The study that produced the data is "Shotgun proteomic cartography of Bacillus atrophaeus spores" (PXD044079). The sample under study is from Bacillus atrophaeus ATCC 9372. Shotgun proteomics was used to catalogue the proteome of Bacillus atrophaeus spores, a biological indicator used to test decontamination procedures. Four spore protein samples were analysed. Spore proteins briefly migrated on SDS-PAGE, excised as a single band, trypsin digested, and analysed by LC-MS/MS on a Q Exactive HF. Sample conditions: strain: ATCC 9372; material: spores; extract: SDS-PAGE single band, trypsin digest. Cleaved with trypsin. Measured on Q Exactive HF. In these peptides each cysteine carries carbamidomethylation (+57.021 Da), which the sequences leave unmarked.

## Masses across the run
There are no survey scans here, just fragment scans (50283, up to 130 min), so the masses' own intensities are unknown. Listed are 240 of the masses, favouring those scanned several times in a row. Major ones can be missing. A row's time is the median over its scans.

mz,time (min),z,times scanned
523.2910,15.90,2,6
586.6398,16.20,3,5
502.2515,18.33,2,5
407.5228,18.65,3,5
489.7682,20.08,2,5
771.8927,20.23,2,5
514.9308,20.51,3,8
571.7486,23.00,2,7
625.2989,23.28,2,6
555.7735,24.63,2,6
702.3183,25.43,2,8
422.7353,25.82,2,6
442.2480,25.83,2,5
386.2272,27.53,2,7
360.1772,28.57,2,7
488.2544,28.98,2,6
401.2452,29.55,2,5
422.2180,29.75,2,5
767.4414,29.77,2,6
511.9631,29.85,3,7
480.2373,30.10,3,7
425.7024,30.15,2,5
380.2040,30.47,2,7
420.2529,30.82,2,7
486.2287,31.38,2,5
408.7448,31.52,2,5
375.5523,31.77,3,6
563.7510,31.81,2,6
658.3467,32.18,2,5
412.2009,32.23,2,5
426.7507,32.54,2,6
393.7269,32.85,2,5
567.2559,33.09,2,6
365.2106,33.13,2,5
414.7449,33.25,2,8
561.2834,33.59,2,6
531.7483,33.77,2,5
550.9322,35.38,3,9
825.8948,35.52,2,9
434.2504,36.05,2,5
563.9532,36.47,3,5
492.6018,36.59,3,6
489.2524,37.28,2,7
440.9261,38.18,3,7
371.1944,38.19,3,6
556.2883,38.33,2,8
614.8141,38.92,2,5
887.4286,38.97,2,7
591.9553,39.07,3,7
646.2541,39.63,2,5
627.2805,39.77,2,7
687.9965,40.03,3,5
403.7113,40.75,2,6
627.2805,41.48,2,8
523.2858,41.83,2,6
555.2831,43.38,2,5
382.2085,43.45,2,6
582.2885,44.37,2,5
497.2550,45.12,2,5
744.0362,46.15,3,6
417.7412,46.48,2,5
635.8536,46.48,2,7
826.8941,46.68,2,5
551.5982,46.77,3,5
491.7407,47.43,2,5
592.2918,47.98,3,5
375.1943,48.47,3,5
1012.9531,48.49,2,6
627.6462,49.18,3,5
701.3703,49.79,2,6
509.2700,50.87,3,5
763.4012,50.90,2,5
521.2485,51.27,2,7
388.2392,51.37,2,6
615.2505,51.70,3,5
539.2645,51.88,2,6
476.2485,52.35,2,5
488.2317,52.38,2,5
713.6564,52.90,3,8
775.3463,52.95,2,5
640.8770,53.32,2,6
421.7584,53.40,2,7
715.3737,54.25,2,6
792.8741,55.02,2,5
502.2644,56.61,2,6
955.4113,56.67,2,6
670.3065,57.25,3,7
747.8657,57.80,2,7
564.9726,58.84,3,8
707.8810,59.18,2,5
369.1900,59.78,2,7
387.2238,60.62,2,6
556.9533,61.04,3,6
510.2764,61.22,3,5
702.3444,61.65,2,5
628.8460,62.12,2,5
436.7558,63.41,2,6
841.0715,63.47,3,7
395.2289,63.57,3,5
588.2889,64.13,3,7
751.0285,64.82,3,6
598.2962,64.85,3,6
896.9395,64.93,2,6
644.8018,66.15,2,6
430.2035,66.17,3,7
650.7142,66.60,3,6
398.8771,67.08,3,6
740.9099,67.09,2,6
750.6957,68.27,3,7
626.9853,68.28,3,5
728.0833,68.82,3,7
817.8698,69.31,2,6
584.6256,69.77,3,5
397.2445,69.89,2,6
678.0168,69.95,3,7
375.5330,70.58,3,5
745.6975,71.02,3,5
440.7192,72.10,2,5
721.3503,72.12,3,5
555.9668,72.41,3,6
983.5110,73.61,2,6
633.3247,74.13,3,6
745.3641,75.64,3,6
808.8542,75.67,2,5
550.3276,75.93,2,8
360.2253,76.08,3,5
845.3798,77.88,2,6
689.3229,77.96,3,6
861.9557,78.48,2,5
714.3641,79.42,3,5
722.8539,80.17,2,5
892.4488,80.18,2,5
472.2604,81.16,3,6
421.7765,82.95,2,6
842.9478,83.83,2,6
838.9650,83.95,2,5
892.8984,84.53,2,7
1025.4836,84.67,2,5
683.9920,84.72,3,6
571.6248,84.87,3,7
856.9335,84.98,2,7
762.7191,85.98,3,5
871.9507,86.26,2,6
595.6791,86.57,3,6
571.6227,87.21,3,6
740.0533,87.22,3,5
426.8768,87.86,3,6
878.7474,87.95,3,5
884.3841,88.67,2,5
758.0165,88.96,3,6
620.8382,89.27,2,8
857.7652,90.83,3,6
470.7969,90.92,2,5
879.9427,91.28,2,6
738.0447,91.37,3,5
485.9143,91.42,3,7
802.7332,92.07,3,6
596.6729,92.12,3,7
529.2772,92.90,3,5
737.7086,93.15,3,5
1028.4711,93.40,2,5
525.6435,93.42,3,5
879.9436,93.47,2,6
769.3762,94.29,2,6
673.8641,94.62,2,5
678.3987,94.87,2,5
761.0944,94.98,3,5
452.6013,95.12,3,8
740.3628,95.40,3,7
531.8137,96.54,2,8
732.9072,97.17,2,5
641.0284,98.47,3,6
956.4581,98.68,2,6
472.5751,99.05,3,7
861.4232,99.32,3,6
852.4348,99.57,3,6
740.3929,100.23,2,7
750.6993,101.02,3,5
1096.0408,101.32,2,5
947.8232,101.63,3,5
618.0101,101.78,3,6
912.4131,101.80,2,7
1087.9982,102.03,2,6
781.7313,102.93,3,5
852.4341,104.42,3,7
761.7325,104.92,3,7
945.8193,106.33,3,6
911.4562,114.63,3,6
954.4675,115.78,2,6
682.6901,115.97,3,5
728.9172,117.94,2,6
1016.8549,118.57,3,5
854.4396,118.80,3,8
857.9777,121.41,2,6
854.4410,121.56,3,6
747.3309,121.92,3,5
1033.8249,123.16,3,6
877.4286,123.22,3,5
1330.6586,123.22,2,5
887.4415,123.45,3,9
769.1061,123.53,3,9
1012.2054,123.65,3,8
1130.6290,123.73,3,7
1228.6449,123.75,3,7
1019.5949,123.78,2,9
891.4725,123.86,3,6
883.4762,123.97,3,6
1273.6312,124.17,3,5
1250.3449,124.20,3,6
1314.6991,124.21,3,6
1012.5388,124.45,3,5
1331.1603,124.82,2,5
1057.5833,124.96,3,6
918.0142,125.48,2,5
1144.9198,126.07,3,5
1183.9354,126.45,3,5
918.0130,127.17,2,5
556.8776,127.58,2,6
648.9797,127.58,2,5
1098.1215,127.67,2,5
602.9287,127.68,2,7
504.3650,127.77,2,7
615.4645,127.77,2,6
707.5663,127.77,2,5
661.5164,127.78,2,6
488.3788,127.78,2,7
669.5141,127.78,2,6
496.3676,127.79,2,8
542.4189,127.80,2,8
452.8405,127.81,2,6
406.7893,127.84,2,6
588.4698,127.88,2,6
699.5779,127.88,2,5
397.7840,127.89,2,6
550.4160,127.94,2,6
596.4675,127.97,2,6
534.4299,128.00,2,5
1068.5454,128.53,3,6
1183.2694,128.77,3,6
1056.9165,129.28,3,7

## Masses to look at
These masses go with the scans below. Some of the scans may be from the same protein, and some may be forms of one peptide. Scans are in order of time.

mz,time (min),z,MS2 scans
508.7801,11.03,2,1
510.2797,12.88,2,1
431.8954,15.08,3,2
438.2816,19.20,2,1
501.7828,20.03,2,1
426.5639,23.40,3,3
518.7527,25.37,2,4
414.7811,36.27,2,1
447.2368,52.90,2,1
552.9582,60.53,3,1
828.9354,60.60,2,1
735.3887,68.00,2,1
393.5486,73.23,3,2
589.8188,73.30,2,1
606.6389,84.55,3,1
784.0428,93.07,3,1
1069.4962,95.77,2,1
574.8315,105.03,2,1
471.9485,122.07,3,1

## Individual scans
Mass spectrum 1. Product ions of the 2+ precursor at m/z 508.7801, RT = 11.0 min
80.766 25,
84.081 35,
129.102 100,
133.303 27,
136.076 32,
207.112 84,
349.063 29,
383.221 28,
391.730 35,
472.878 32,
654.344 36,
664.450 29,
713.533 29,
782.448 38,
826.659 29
Fragment annotation: y5 at 654.344, y6 +K at 782.448, y6^2 at 391.730, y6-NH3^2 at 383.221, a2 at 207.112, Imm-K-NH3 at 84.081, Imm-Y at 136.076
Proposed peptide: AYKEKHQL (prob. 90%)
Protein: Glycerol dehydrogenase (gldA, A0ABM5LTC0)

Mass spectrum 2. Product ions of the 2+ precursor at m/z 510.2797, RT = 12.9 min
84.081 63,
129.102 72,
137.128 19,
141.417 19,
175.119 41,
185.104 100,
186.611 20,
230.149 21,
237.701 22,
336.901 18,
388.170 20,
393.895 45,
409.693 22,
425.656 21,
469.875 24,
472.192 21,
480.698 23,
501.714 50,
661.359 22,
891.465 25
Fragment annotation: y5 at 661.359, y7 +TE at 891.465, b2 +KT at 230.149, y1-H2O at 129.102, Imm-K-NH3 at 84.081
Proposed peptide: KTELTHYK (prob. 90%)
Protein: DNA topoisomerase 4 subunit A (parC, A0ABN3ZB44)

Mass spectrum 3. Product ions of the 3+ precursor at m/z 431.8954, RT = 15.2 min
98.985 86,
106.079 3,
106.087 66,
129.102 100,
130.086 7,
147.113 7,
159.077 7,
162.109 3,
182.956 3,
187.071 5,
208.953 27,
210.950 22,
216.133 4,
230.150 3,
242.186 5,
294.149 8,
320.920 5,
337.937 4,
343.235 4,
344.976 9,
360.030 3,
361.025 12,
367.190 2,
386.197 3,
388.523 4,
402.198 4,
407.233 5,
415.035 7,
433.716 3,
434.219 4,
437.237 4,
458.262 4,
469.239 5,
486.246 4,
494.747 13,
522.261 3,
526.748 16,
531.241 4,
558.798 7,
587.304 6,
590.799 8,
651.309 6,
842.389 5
Fragment annotation: y1 +K at 147.113, y2 +M(ox) at 294.149, y3 +I at 407.233, y4 +D at 522.261, y5 +E at 651.309, y7^2 +SK at 433.716, y8^2 +A at 469.239, y9^2 +D at 526.748, y10^2 +K at 590.799, b2 +LK at 242.186, y1-H2O at 129.102, y1-NH3 at 130.086, y2-CH4SO at 230.150, y3-CH4SO at 343.235, y4-CH4SO at 458.262, y5-CH4SO at 587.304, y8-CH4SO^2 at 437.237, y10-CH4SO^2 at 558.798, y7^2+i at 434.219
Proposed peptide: LKDASKEDIM(ox)K (prob. 90%)
Protein: Glycerol dehydrogenase (gldA, A0ABM5LTC0)

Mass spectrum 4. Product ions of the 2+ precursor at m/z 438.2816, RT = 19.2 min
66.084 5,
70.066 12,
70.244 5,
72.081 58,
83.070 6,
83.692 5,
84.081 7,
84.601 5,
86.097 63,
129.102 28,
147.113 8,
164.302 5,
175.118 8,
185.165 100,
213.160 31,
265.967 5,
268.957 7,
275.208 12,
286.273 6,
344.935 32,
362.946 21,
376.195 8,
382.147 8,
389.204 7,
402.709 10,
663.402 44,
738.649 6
Fragment annotation: y1 +K at 147.113, y2 +K at 275.208, y6 at 663.402, b2 +VI at 213.160, y1-H2O at 129.102, a2 at 185.165, ITSS internal at 389.204, Imm-V at 72.081, Imm-K-NH3 at 84.081, Imm-L/I at 86.097
Proposed peptide: VITSSLKK (prob. 90%)
Protein: DNA topoisomerase 4 subunit A (parC, A0ABN3ZB44)

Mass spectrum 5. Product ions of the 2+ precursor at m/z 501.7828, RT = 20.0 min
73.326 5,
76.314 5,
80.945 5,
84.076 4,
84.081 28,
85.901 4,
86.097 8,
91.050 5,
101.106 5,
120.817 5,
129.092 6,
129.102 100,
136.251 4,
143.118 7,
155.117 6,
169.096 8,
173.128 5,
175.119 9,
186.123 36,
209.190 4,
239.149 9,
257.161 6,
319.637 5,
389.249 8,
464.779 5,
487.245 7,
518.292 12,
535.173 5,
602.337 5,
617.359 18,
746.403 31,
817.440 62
Fragment annotation: y1 +R at 175.119, y3 +TI at 389.249, y4 +E at 518.292, y5 +V at 617.359, y6 +E at 746.403, y7 +A at 817.440, b2 +GK at 186.123, b3 +A at 257.161, b2-NH3 at 169.096, b3-H2O at 239.149, Imm-K-NH3 at 84.081, Imm-L/I at 86.097, Imm-K at 101.106
Proposed peptide: GKAEVETIR (prob. 99%)
Protein: DNA topoisomerase 4 subunit A (parC, A0ABN3ZB44)

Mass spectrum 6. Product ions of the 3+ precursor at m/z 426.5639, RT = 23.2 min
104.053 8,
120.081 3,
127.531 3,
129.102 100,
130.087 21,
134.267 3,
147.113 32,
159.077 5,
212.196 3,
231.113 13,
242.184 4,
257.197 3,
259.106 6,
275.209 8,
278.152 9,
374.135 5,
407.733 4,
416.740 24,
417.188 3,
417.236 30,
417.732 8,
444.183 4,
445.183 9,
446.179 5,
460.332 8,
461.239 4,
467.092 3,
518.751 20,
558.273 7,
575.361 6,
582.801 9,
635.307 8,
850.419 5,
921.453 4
Compared with scan 3, the neutral mass is about 15.99 Da lighter. Shared peaks include scan 3's b2 and y1. Moved by the same mass, divided by the ion's charge: that scan's y2 to 278.152, y5 to 635.307, y8^2 to 461.239, y9^2 to 518.751, y10^2 to 582.801.
Fragment annotation: y1 +K at 147.113, y2 +M at 278.152, y5 +EDI at 635.307, y7 +SK at 850.419, y8 +A at 921.453, y8^2 at 461.239, y9^2 +D at 518.751, y10^2 +K at 582.801, b2 +LK at 242.184, y1-H2O at 129.102, y1-NH3 at 130.087, Imm-M at 104.053
Proposed peptide: LKDASKEDIMK (prob. 99%)
Protein: Glycerol dehydrogenase (gldA, A0ABM5LTC0)

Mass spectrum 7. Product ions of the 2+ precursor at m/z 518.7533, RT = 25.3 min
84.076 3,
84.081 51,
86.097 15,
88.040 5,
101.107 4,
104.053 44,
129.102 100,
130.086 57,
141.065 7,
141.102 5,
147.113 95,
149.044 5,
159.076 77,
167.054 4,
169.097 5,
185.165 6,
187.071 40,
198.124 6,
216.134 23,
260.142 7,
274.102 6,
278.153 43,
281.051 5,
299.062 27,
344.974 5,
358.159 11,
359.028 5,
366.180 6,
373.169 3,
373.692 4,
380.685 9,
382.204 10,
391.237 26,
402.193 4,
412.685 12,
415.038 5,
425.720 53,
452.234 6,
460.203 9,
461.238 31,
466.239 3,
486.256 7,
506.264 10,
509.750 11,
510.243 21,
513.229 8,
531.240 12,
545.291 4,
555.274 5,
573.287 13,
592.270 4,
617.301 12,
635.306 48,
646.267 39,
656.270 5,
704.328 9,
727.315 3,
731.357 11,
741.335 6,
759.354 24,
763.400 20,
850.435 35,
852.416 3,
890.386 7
Against scan 6, this peptide measures about 241.18 Da lighter. Shared peaks include scan 6's y1, y2, y5, y7 and y8^2.
Fragment annotation: y1 +K at 147.113, y2 +M at 278.153, y3 +I at 391.237, y4 +D at 506.264, y5 +E at 635.306, y6 +K at 763.400, y6^2 at 382.204, y7 +S at 850.435, y7^2 at 425.720, y8^2 +A at 461.238, b2 +DA at 187.071, b3 +S at 274.102, b4 +K at 402.193, b5 +E at 531.240, b6 +D at 646.267, b7 +I at 759.354, b8 +M at 890.386, y1-H2O at 129.102, y1-NH3 at 130.086, y2-H2O at 260.142, y5-H2O at 617.301, y6-NH3^2 at 373.692, y8-H2O^2 at 452.234, b5-H2O at 513.229, b7-H2O at 741.335, a1 at 88.040, a2 at 159.076, a7 at 731.357, parent-H2O^2 at 509.750, parent-NH3^2 at 510.243, SK-H2O internal at 198.124, SK internal at 216.134, EDI internal at 358.159, KED internal at 373.169, SKED internal at 460.203, KEDI internal at 486.256, Imm-K-NH3 at 84.081, Imm-L/I at 86.097, Imm-K at 101.107, Imm-M at 104.053
Proposed peptide: DASKEDIMK (prob. 99%)
Protein: Glycerol dehydrogenase (gldA, A0ABM5LTC0)

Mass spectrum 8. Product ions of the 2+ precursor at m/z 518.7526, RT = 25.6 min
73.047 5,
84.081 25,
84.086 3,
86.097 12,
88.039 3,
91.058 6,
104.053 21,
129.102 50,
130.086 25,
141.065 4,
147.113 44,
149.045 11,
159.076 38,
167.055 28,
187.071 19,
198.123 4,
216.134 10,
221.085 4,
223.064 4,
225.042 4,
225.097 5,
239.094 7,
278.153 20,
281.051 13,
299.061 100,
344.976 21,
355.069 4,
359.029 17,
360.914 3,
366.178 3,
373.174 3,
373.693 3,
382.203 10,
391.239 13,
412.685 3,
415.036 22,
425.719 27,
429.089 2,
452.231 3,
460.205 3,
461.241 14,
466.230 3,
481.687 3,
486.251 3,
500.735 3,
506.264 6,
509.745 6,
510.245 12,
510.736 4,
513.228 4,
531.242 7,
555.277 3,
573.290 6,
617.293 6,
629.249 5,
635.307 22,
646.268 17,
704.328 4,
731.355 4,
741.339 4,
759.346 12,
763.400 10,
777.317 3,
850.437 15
Same precursor as scan 7 and at about the same time. Recurring here: that scan's y3, y4, y5, y6, y6^2, y7, y7^2 and y8^2.
Fragment annotation: y1 +K at 147.113, y2 +M at 278.153, y3 +I at 391.239, y4 +D at 506.264, y5 +E at 635.307, y6 +K at 763.400, y6^2 at 382.203, y7 +S at 850.437, y7^2 at 425.719, y8^2 +A at 461.241, b2 +DA at 187.071, b5 +SKE at 531.242, b6 +D at 646.268, b7 +I at 759.346, y1-H2O at 129.102, y1-NH3 at 130.086, y5-H2O at 617.293, y6-NH3^2 at 373.693, y8-H2O^2 at 452.231, b5-H2O at 513.228, b6-NH3 at 629.249, b7-H2O at 741.339, a1 at 88.039, a2 at 159.076, a7 at 731.355, parent-H2O^2 at 509.745, parent-NH3^2 at 510.245, SK-H2O internal at 198.123, SK internal at 216.134, KED internal at 373.174, SKED internal at 460.205, Imm-K-NH3 at 84.081, Imm-L/I at 86.097, Imm-M at 104.053
Proposed peptide: DASKEDIMK (prob. 99%)
Protein: Glycerol dehydrogenase (gldA, A0ABM5LTC0)

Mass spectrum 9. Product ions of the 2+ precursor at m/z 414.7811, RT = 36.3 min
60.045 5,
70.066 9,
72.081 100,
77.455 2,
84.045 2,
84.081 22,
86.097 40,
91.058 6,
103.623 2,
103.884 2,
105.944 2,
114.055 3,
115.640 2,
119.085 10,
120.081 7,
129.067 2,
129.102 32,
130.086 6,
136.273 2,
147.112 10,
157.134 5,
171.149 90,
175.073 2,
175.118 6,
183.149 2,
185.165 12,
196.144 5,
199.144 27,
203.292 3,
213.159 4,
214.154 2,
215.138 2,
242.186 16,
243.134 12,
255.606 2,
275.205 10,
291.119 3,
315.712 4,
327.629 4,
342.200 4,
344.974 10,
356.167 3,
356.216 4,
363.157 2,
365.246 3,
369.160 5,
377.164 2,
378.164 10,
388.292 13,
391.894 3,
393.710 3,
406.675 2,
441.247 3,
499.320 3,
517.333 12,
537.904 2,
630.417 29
Fragment annotation: y1 +K at 147.112, y2 +K at 275.205, y3 +L at 388.292, y4 +E at 517.333, y5 +I at 630.417, y5^2 at 315.712, y6^2 +V at 365.246, b2 +VV at 199.144, y1-H2O at 129.102, y1-NH3 at 130.086, y4-H2O at 499.320, a2 at 171.149, VI-CO internal at 185.165, VI internal at 213.159, IE-CO internal at 215.138, LK internal at 242.186, IE internal at 243.134, VIE internal at 342.200, IEL internal at 356.216, Imm-V at 72.081, Imm-E-H2O at 84.045, Imm-K-NH3 at 84.081, Imm-L/I at 86.097
Proposed peptide: VVIELKK (prob. 99%)
Protein: DNA topoisomerase 4 subunit A (parC, A0ABN3ZB44)

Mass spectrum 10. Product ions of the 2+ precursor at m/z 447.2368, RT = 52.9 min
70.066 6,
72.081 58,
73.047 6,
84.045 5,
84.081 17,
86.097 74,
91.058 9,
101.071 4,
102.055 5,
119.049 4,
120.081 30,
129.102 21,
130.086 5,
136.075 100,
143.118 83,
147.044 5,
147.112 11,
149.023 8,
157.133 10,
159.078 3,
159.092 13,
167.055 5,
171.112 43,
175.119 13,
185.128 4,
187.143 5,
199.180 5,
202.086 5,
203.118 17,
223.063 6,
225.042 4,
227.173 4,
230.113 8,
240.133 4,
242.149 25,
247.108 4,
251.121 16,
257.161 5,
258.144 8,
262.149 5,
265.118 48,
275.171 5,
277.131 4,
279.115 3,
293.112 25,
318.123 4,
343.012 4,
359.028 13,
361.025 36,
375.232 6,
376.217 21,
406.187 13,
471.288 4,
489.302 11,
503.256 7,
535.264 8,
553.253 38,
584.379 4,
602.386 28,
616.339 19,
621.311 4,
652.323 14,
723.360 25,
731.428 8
Fragment annotation: y1 +R at 175.119, y3 +AC at 406.187, y4 +F at 553.253, y4^2 at 277.131, y5 +V at 652.323, y6 +A at 723.360, b2 +AV at 171.112, b3 +A at 242.149, y2-NH3 at 318.123, a2 at 143.118, Imm-V at 72.081, Imm-F at 120.081
Proposed peptide: AVAVFACR (prob. 99%)
Protein: DNA topoisomerase 4 subunit A (parC, A0ABN3ZB44)
Further peaks fit a co-eluting peptide: YELLTQK, charge 2, m/z 447.75; its peaks: y1 at 147.112, y2 at 275.171, b2 at 293.112, y3 at 376.217, y4 at 489.302, y5 at 602.386, y6 at 731.428

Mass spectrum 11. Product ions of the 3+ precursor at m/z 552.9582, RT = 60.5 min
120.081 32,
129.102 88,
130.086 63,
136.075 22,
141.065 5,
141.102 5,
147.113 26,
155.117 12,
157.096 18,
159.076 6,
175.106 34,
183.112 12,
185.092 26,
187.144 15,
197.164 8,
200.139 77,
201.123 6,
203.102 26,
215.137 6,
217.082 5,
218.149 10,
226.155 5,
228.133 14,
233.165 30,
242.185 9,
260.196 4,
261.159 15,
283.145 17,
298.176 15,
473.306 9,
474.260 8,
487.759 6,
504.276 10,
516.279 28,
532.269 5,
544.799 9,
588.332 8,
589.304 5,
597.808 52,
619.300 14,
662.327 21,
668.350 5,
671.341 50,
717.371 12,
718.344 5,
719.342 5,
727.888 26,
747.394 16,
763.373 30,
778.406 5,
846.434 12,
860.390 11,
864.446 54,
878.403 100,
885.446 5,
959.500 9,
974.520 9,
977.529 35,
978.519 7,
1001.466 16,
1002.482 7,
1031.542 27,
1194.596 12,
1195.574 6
Fragment annotation: y1 +K at 147.113, y2 +A at 218.149, y5 +ANT at 504.276, y6 +D at 619.300, y7 +K at 747.394, y10 +GGI at 974.520, y10^2 at 487.759, y11 +G at 1031.542, y11^2 at 516.279, y12 +Y at 1194.596, y12^2 at 597.808, y13^2 +F at 671.341, y14^2 +L at 727.888, y15^2 +T at 778.406, b2 +TT at 203.102, y1-H2O at 129.102, y1-NH3 at 130.086, y2-H2O at 200.139, y2-NH3 at 201.123, y12-NH3^2 at 589.304, y13-H2O^2 at 662.327, b2-H2O at 185.092, b3-H2O at 298.176, a2 at 175.106, TL-CO internal at 187.144, TL internal at 215.137, GGI internal at 228.133, LF-CO internal at 233.165, LF internal at 261.159, Imm-F at 120.081, Imm-Y at 136.075
Proposed peptide: TTLFYGGGIKDANTAK (prob. 99%)
Protein: Heptaprenylglyceryl phosphate synthase (pcrB, A0ABM5LTN7)
Further peaks fit a co-eluting peptide: KLFEDVNIK, charge 2, m/z 553.32; its peaks: b2 at 242.185, y2 at 260.196, y4 at 473.306, y5 at 588.332, y6 at 717.371, b7 at 846.434, y7 at 864.446, y8 at 977.529

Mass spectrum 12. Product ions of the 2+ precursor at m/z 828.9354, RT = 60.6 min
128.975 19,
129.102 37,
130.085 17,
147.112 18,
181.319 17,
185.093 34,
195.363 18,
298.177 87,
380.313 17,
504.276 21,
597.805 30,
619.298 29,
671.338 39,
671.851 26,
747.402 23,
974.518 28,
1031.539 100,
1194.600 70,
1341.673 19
Same neutral mass as scan 11, at another charge and at about the same time. The peaks in common include that scan's y5, y6, y7, y10, y11, y12, y12^2 and y13^2.
Fragment annotation: y1 +K at 147.112, y5 at 504.276, y6 +D at 619.298, y7 +K at 747.402, y10 +GGI at 974.518, y11 +G at 1031.539, y12 +Y at 1194.600, y12^2 at 597.805, y13 +F at 1341.673, y13^2 at 671.338, y1-H2O at 129.102, y1-NH3 at 130.085, b2-H2O at 185.093, b3-H2O at 298.177
Proposed peptide: TTLFYGGGIKDANTAK (prob. 99%)
Protein: Heptaprenylglyceryl phosphate synthase (pcrB, A0ABM5LTN7)

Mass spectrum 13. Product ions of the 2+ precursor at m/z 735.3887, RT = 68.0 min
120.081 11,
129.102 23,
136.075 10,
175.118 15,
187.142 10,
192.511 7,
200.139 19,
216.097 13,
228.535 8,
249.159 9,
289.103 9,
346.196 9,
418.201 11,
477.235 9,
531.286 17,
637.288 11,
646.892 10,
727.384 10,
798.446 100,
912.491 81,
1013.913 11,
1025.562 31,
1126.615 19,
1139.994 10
Fragment annotation: y1 +R at 175.118, y4 +EGG at 418.201, y5 +I at 531.286, y8 +PAV at 798.446, y9 +N at 912.491, y10 +I at 1025.562, y11 +T at 1126.615, TN internal at 216.097
Proposed peptide: AGTNTINPAVIEGGR (prob. 99%)
Protein: Acetylornithine deacetylase (BATR1942_05470, A0ABM5LW98)

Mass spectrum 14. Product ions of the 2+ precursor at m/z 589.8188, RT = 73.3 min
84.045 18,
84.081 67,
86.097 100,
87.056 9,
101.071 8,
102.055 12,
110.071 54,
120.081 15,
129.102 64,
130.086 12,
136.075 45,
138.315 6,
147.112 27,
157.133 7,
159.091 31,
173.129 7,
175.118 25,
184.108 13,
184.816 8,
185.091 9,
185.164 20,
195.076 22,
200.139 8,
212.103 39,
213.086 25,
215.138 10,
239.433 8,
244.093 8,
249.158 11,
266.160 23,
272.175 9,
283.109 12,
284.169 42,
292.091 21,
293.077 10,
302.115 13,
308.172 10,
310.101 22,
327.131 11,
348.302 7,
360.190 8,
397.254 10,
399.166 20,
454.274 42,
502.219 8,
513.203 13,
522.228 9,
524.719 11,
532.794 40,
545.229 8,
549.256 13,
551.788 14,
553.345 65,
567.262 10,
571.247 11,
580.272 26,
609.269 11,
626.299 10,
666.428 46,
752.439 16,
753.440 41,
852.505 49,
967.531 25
Fragment annotation: y1 +K at 147.112, y2 +H at 284.169, y3 +L at 397.254, y4 +G at 454.274, y5 +V at 553.345, y6 +I at 666.428, y7 +W at 852.505, y8 +D at 967.531, y9^2 +P at 532.794, b2 +NP at 212.103, b3 +D at 327.131, b4 +W at 513.203, b5 +I at 626.299, y1-H2O at 129.102, y1-NH3 at 130.086, y2-H2O at 266.160, b2-NH3 at 195.076, b3-NH3 at 310.101, b5-NH3 at 609.269, a1 at 87.056, a2 at 184.108, PD-CO internal at 185.091, PD internal at 213.086, DW internal at 302.115, GLH internal at 308.172, PDW internal at 399.166, Imm-K-NH3 at 84.081, Imm-L/I at 86.097, Imm-H at 110.071, Imm-W at 159.091
Proposed peptide: NPDWIVGLHK (prob. 99%)
Protein: Heptaprenylglyceryl phosphate synthase (pcrB, A0ABM5LTN7)

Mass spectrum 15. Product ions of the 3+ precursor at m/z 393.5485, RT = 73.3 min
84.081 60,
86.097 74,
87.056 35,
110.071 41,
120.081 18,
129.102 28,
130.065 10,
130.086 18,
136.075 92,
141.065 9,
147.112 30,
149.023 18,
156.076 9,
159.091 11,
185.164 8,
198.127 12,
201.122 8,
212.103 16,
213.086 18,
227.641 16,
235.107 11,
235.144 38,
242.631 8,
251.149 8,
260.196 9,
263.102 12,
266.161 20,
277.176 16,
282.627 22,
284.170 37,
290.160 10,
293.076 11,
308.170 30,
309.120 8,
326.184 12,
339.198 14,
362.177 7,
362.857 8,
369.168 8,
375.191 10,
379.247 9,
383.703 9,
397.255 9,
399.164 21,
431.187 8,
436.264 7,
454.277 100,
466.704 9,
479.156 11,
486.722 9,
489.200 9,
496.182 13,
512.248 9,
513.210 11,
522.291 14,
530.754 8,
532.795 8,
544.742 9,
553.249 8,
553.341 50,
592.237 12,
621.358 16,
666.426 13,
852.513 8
The same neutral mass as scan 14, in a different charge state and at about the same time. The peaks in common include scan 14's y1, y2, y3, y4, y5, y6, y7 and y9^2.
Fragment annotation: y1 +K at 147.112, y2 +H at 284.170, y3 +L at 397.255, y4 +G at 454.277, y4^2 at 227.641, y5 +V at 553.341, y5^2 at 277.176, y6 +I at 666.426, y7 +W at 852.513, y9^2 +PD at 532.795, b2 +NP at 212.103, b4 +DW at 513.210, y1-H2O at 129.102, y1-NH3 at 130.086, y2-H2O at 266.161, y3-H2O at 379.247, y4-H2O at 436.264, b3-H2O at 309.120, b4-NH3 at 496.182, a1 at 87.056, PD internal at 213.086, LH internal at 251.149, GLH internal at 308.170, PDW internal at 399.164, PDWI internal at 512.248, Imm-K-NH3 at 84.081, Imm-L/I at 86.097, Imm-H at 110.071, Imm-W at 159.091
Proposed peptide: NPDWIVGLHK (prob. 99%)
Protein: Heptaprenylglyceryl phosphate synthase (pcrB, A0ABM5LTN7)

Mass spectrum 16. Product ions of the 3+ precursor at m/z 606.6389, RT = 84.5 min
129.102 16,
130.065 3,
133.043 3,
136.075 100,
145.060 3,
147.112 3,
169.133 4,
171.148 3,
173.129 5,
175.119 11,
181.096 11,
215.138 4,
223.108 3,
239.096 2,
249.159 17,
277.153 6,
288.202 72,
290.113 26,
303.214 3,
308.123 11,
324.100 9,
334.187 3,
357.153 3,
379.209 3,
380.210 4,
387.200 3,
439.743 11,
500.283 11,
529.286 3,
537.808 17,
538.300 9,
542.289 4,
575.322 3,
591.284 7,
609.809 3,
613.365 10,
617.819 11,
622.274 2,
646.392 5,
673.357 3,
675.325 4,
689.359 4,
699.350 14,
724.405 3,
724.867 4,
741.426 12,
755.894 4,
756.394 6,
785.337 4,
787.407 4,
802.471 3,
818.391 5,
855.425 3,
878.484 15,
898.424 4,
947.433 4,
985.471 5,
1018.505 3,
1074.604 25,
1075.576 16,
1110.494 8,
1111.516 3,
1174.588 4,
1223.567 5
Fragment annotation: y1 +R at 175.119, y2 +I at 288.202, y4 +PD at 500.283, y5 +L at 613.365, y6 +Q at 741.426, y7 +H at 878.484, y7^2 at 439.743, y9 +PV at 1074.604, y9^2 at 537.808, y10^2 +C at 617.819, y11^2 +Y at 699.350, y12^2 +I at 755.894, b2 +GS at 145.060, b3 +Y at 308.123, y6-NH3 at 724.405, y9-NH3^2 at 529.286, b3-H2O at 290.113, YI-CO internal at 249.159, YI internal at 277.153, YC internal at 324.100, PVH internal at 334.187, HQL internal at 379.209, Imm-C(cam) at 133.043, Imm-Y at 136.075, y12^2+i at 756.394
Proposed peptide: GSYIYCPVHQLPDIR (prob. 99%)
Protein: DNA topoisomerase 4 subunit A (parC, A0ABN3ZB44)

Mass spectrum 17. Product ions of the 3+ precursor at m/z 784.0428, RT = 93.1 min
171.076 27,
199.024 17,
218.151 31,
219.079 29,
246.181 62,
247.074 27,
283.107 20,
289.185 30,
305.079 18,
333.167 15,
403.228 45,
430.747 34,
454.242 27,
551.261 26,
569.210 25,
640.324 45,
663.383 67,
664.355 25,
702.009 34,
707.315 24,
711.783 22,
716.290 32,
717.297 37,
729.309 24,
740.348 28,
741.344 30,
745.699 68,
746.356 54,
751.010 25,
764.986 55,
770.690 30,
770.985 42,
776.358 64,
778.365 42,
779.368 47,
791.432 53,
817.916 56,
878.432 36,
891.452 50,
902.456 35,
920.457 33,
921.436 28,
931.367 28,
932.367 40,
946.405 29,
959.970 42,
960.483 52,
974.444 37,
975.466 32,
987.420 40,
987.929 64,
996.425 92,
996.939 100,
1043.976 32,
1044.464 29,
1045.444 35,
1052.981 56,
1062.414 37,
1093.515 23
Fragment annotation: y2 +VK at 246.181, y7^2 at 430.747, y14^2 at 817.916, y15^2 +F at 891.452, y16^2 +H at 959.970, y19^3 +MGQ at 745.699, b2 +DM at 247.074, b5 +GQH at 569.210, b6 +F at 716.290, b8 +TN at 931.367, b9 +M at 1062.414, b17^2 at 996.425, b18^2 +I at 1052.981, b17-H2O^2 at 987.420, b17-NH3^2 at 987.929, b18-H2O^2 at 1043.976, b18-NH3^2 at 1044.464, b19-H2O^2 at 1093.515, a2 at 219.079, parent-NH3^3 at 778.365
Proposed peptide: DMGQHFTNMISIDRDETIVK (prob. 90%)
Protein: DNA topoisomerase 4 subunit A (parC, A0ABN3ZB44)

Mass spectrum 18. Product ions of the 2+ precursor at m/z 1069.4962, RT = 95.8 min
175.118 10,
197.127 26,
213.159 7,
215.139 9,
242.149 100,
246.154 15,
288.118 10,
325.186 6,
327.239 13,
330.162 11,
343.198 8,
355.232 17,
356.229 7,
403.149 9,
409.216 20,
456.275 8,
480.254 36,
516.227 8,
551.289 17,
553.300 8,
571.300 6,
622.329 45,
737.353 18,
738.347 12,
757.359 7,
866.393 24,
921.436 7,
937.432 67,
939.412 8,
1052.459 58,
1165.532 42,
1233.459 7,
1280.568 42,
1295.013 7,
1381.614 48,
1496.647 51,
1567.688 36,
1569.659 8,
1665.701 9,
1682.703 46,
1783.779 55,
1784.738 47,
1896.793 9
Fragment annotation: y1 +R at 175.118, y2 +A at 246.154, y3 +Y at 409.216, y4 +A at 480.254, y5 +A at 551.289, y6 +A at 622.329, y7 +D at 737.353, y8 +E at 866.393, y9 +A at 937.432, y10 +D at 1052.459, y11 +L at 1165.532, y12 +D at 1280.568, y13 +T at 1381.614, y14 +D at 1496.647, y15 +A at 1567.688, y16 +D at 1682.703, y17 +T at 1783.779, b3 +AAV at 242.149, b4 +L at 355.232, b5 +T at 456.275, b6 +D at 571.300, b8 +AD at 757.359, y16-NH3 at 1665.701, b6-H2O at 553.300, b16-H2O at 1569.659, a4 at 327.239, LT-H2O internal at 197.127, VL internal at 213.159, LT internal at 215.139, TDA internal at 288.118, LTD internal at 330.162
Proposed peptide: AAVLTDADTDLDAEDAAAYAR (prob. 99%)
Protein: Heptaprenylglyceryl phosphate synthase (pcrB, A0ABM5LTN7)

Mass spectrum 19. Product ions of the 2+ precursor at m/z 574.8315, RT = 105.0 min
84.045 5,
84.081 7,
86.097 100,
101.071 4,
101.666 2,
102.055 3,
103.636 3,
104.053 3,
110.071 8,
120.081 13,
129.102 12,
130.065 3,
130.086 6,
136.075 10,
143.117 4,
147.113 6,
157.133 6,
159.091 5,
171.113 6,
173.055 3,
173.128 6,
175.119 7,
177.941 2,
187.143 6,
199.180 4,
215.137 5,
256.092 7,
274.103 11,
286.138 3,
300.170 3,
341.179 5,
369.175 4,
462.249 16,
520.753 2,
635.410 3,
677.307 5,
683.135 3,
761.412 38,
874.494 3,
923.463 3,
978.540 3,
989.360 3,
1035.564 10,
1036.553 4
Fragment annotation: y1 +K at 147.113, y5 at 635.410, y8 +DDL at 978.540, y9 +G at 1035.564, b2 +IG at 171.113, b3 +D at 286.138, b6 +DLY at 677.307, y1-H2O at 129.102, y1-NH3 at 130.086, a2 at 143.117, Imm-K-NH3 at 84.081, Imm-L/I at 86.097, Imm-Y at 136.075
Proposed peptide: IGDDLYLIVK (prob. 99%)
Protein: Uncharacterized protein (BATR1942_09295, A0ABM5LYJ8)
Further peaks fit a co-eluting peptide: GDTIWLGVMR, charge 2, m/z 574.30; its peaks: b2 at 173.055, y1 at 175.119, b3 at 274.103, y4 at 462.249, y6 at 761.412, y7 at 874.494

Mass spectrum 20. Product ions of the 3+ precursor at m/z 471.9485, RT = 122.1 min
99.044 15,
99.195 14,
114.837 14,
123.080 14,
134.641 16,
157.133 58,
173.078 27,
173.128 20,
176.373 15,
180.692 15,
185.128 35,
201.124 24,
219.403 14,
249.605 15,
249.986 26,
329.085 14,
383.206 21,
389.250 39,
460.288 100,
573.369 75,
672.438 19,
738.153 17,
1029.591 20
Fragment annotation: y3 +TIR at 389.250, y4 +A at 460.288, y5 +I at 573.369, y6 +V at 672.438, y9 +LDE at 1029.591, b2 +AL at 185.128, a2 at 157.133, LS-CO internal at 173.128, LS internal at 201.124
Proposed peptide: ALSILDEVIATIR (prob. 99%)
Protein: DNA topoisomerase 4 subunit A (parC, A0ABN3ZB44)

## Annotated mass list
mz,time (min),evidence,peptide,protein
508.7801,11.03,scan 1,AYKEKHQL,gldA
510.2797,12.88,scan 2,KTELTHYK,parC
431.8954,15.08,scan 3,LKDASKEDIM(ox)K,gldA
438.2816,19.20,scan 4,VITSSLKK,parC
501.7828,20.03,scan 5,GKAEVETIR,parC
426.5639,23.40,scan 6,LKDASKEDIMK,gldA
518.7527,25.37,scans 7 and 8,DASKEDIMK,gldA
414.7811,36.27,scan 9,VVIELKK,parC
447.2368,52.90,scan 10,AVAVFACR,parC
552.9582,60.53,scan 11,TTLFYGGGIKDANTAK,pcrB
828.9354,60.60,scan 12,TTLFYGGGIKDANTAK,pcrB
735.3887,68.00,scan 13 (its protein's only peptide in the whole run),AGTNTINPAVIEGGR,Acetylornithine deacetylase (A0ABM5LW98) (rests on one peptide)
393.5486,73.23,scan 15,NPDWIVGLHK,pcrB
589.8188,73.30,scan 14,NPDWIVGLHK,pcrB
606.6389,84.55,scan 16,GSYIYCPVHQLPDIR,parC
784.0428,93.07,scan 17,DMGQHFTNMISIDRDETIVK,parC
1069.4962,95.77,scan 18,AAVLTDADTDLDAEDAAAYAR,pcrB
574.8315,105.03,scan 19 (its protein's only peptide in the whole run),IGDDLYLIVK,Uncharacterized protein (A0ABM5LYJ8) (rests on one peptide)
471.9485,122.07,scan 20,ALSILDEVIATIR,parC

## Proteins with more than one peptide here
- Scans 1, 3, 6, 7 and 8: 3 peptides of Glycerol dehydrogenase (gldA, A0ABM5LTC0). These scans cover residues 350-360 and 396-403 of its 403 residues.
- Scans 2, 4, 5, 9, 10, 16, 17 and 20: 8 peptides of DNA topoisomerase 4 subunit A (parC, A0ABN3ZB44). These scans cover residues 243-251, 301-307, 384-396, 465-472, 558-572, 575-594, 618-625 and 746-753 of its 806 residues.
- Scans 11, 12, 14, 15 and 18: 3 peptides of Heptaprenylglyceryl phosphate synthase (pcrB, A0ABM5LTN7). These scans cover residues 89-98, 127-147 and 182-197 of its 229 residues.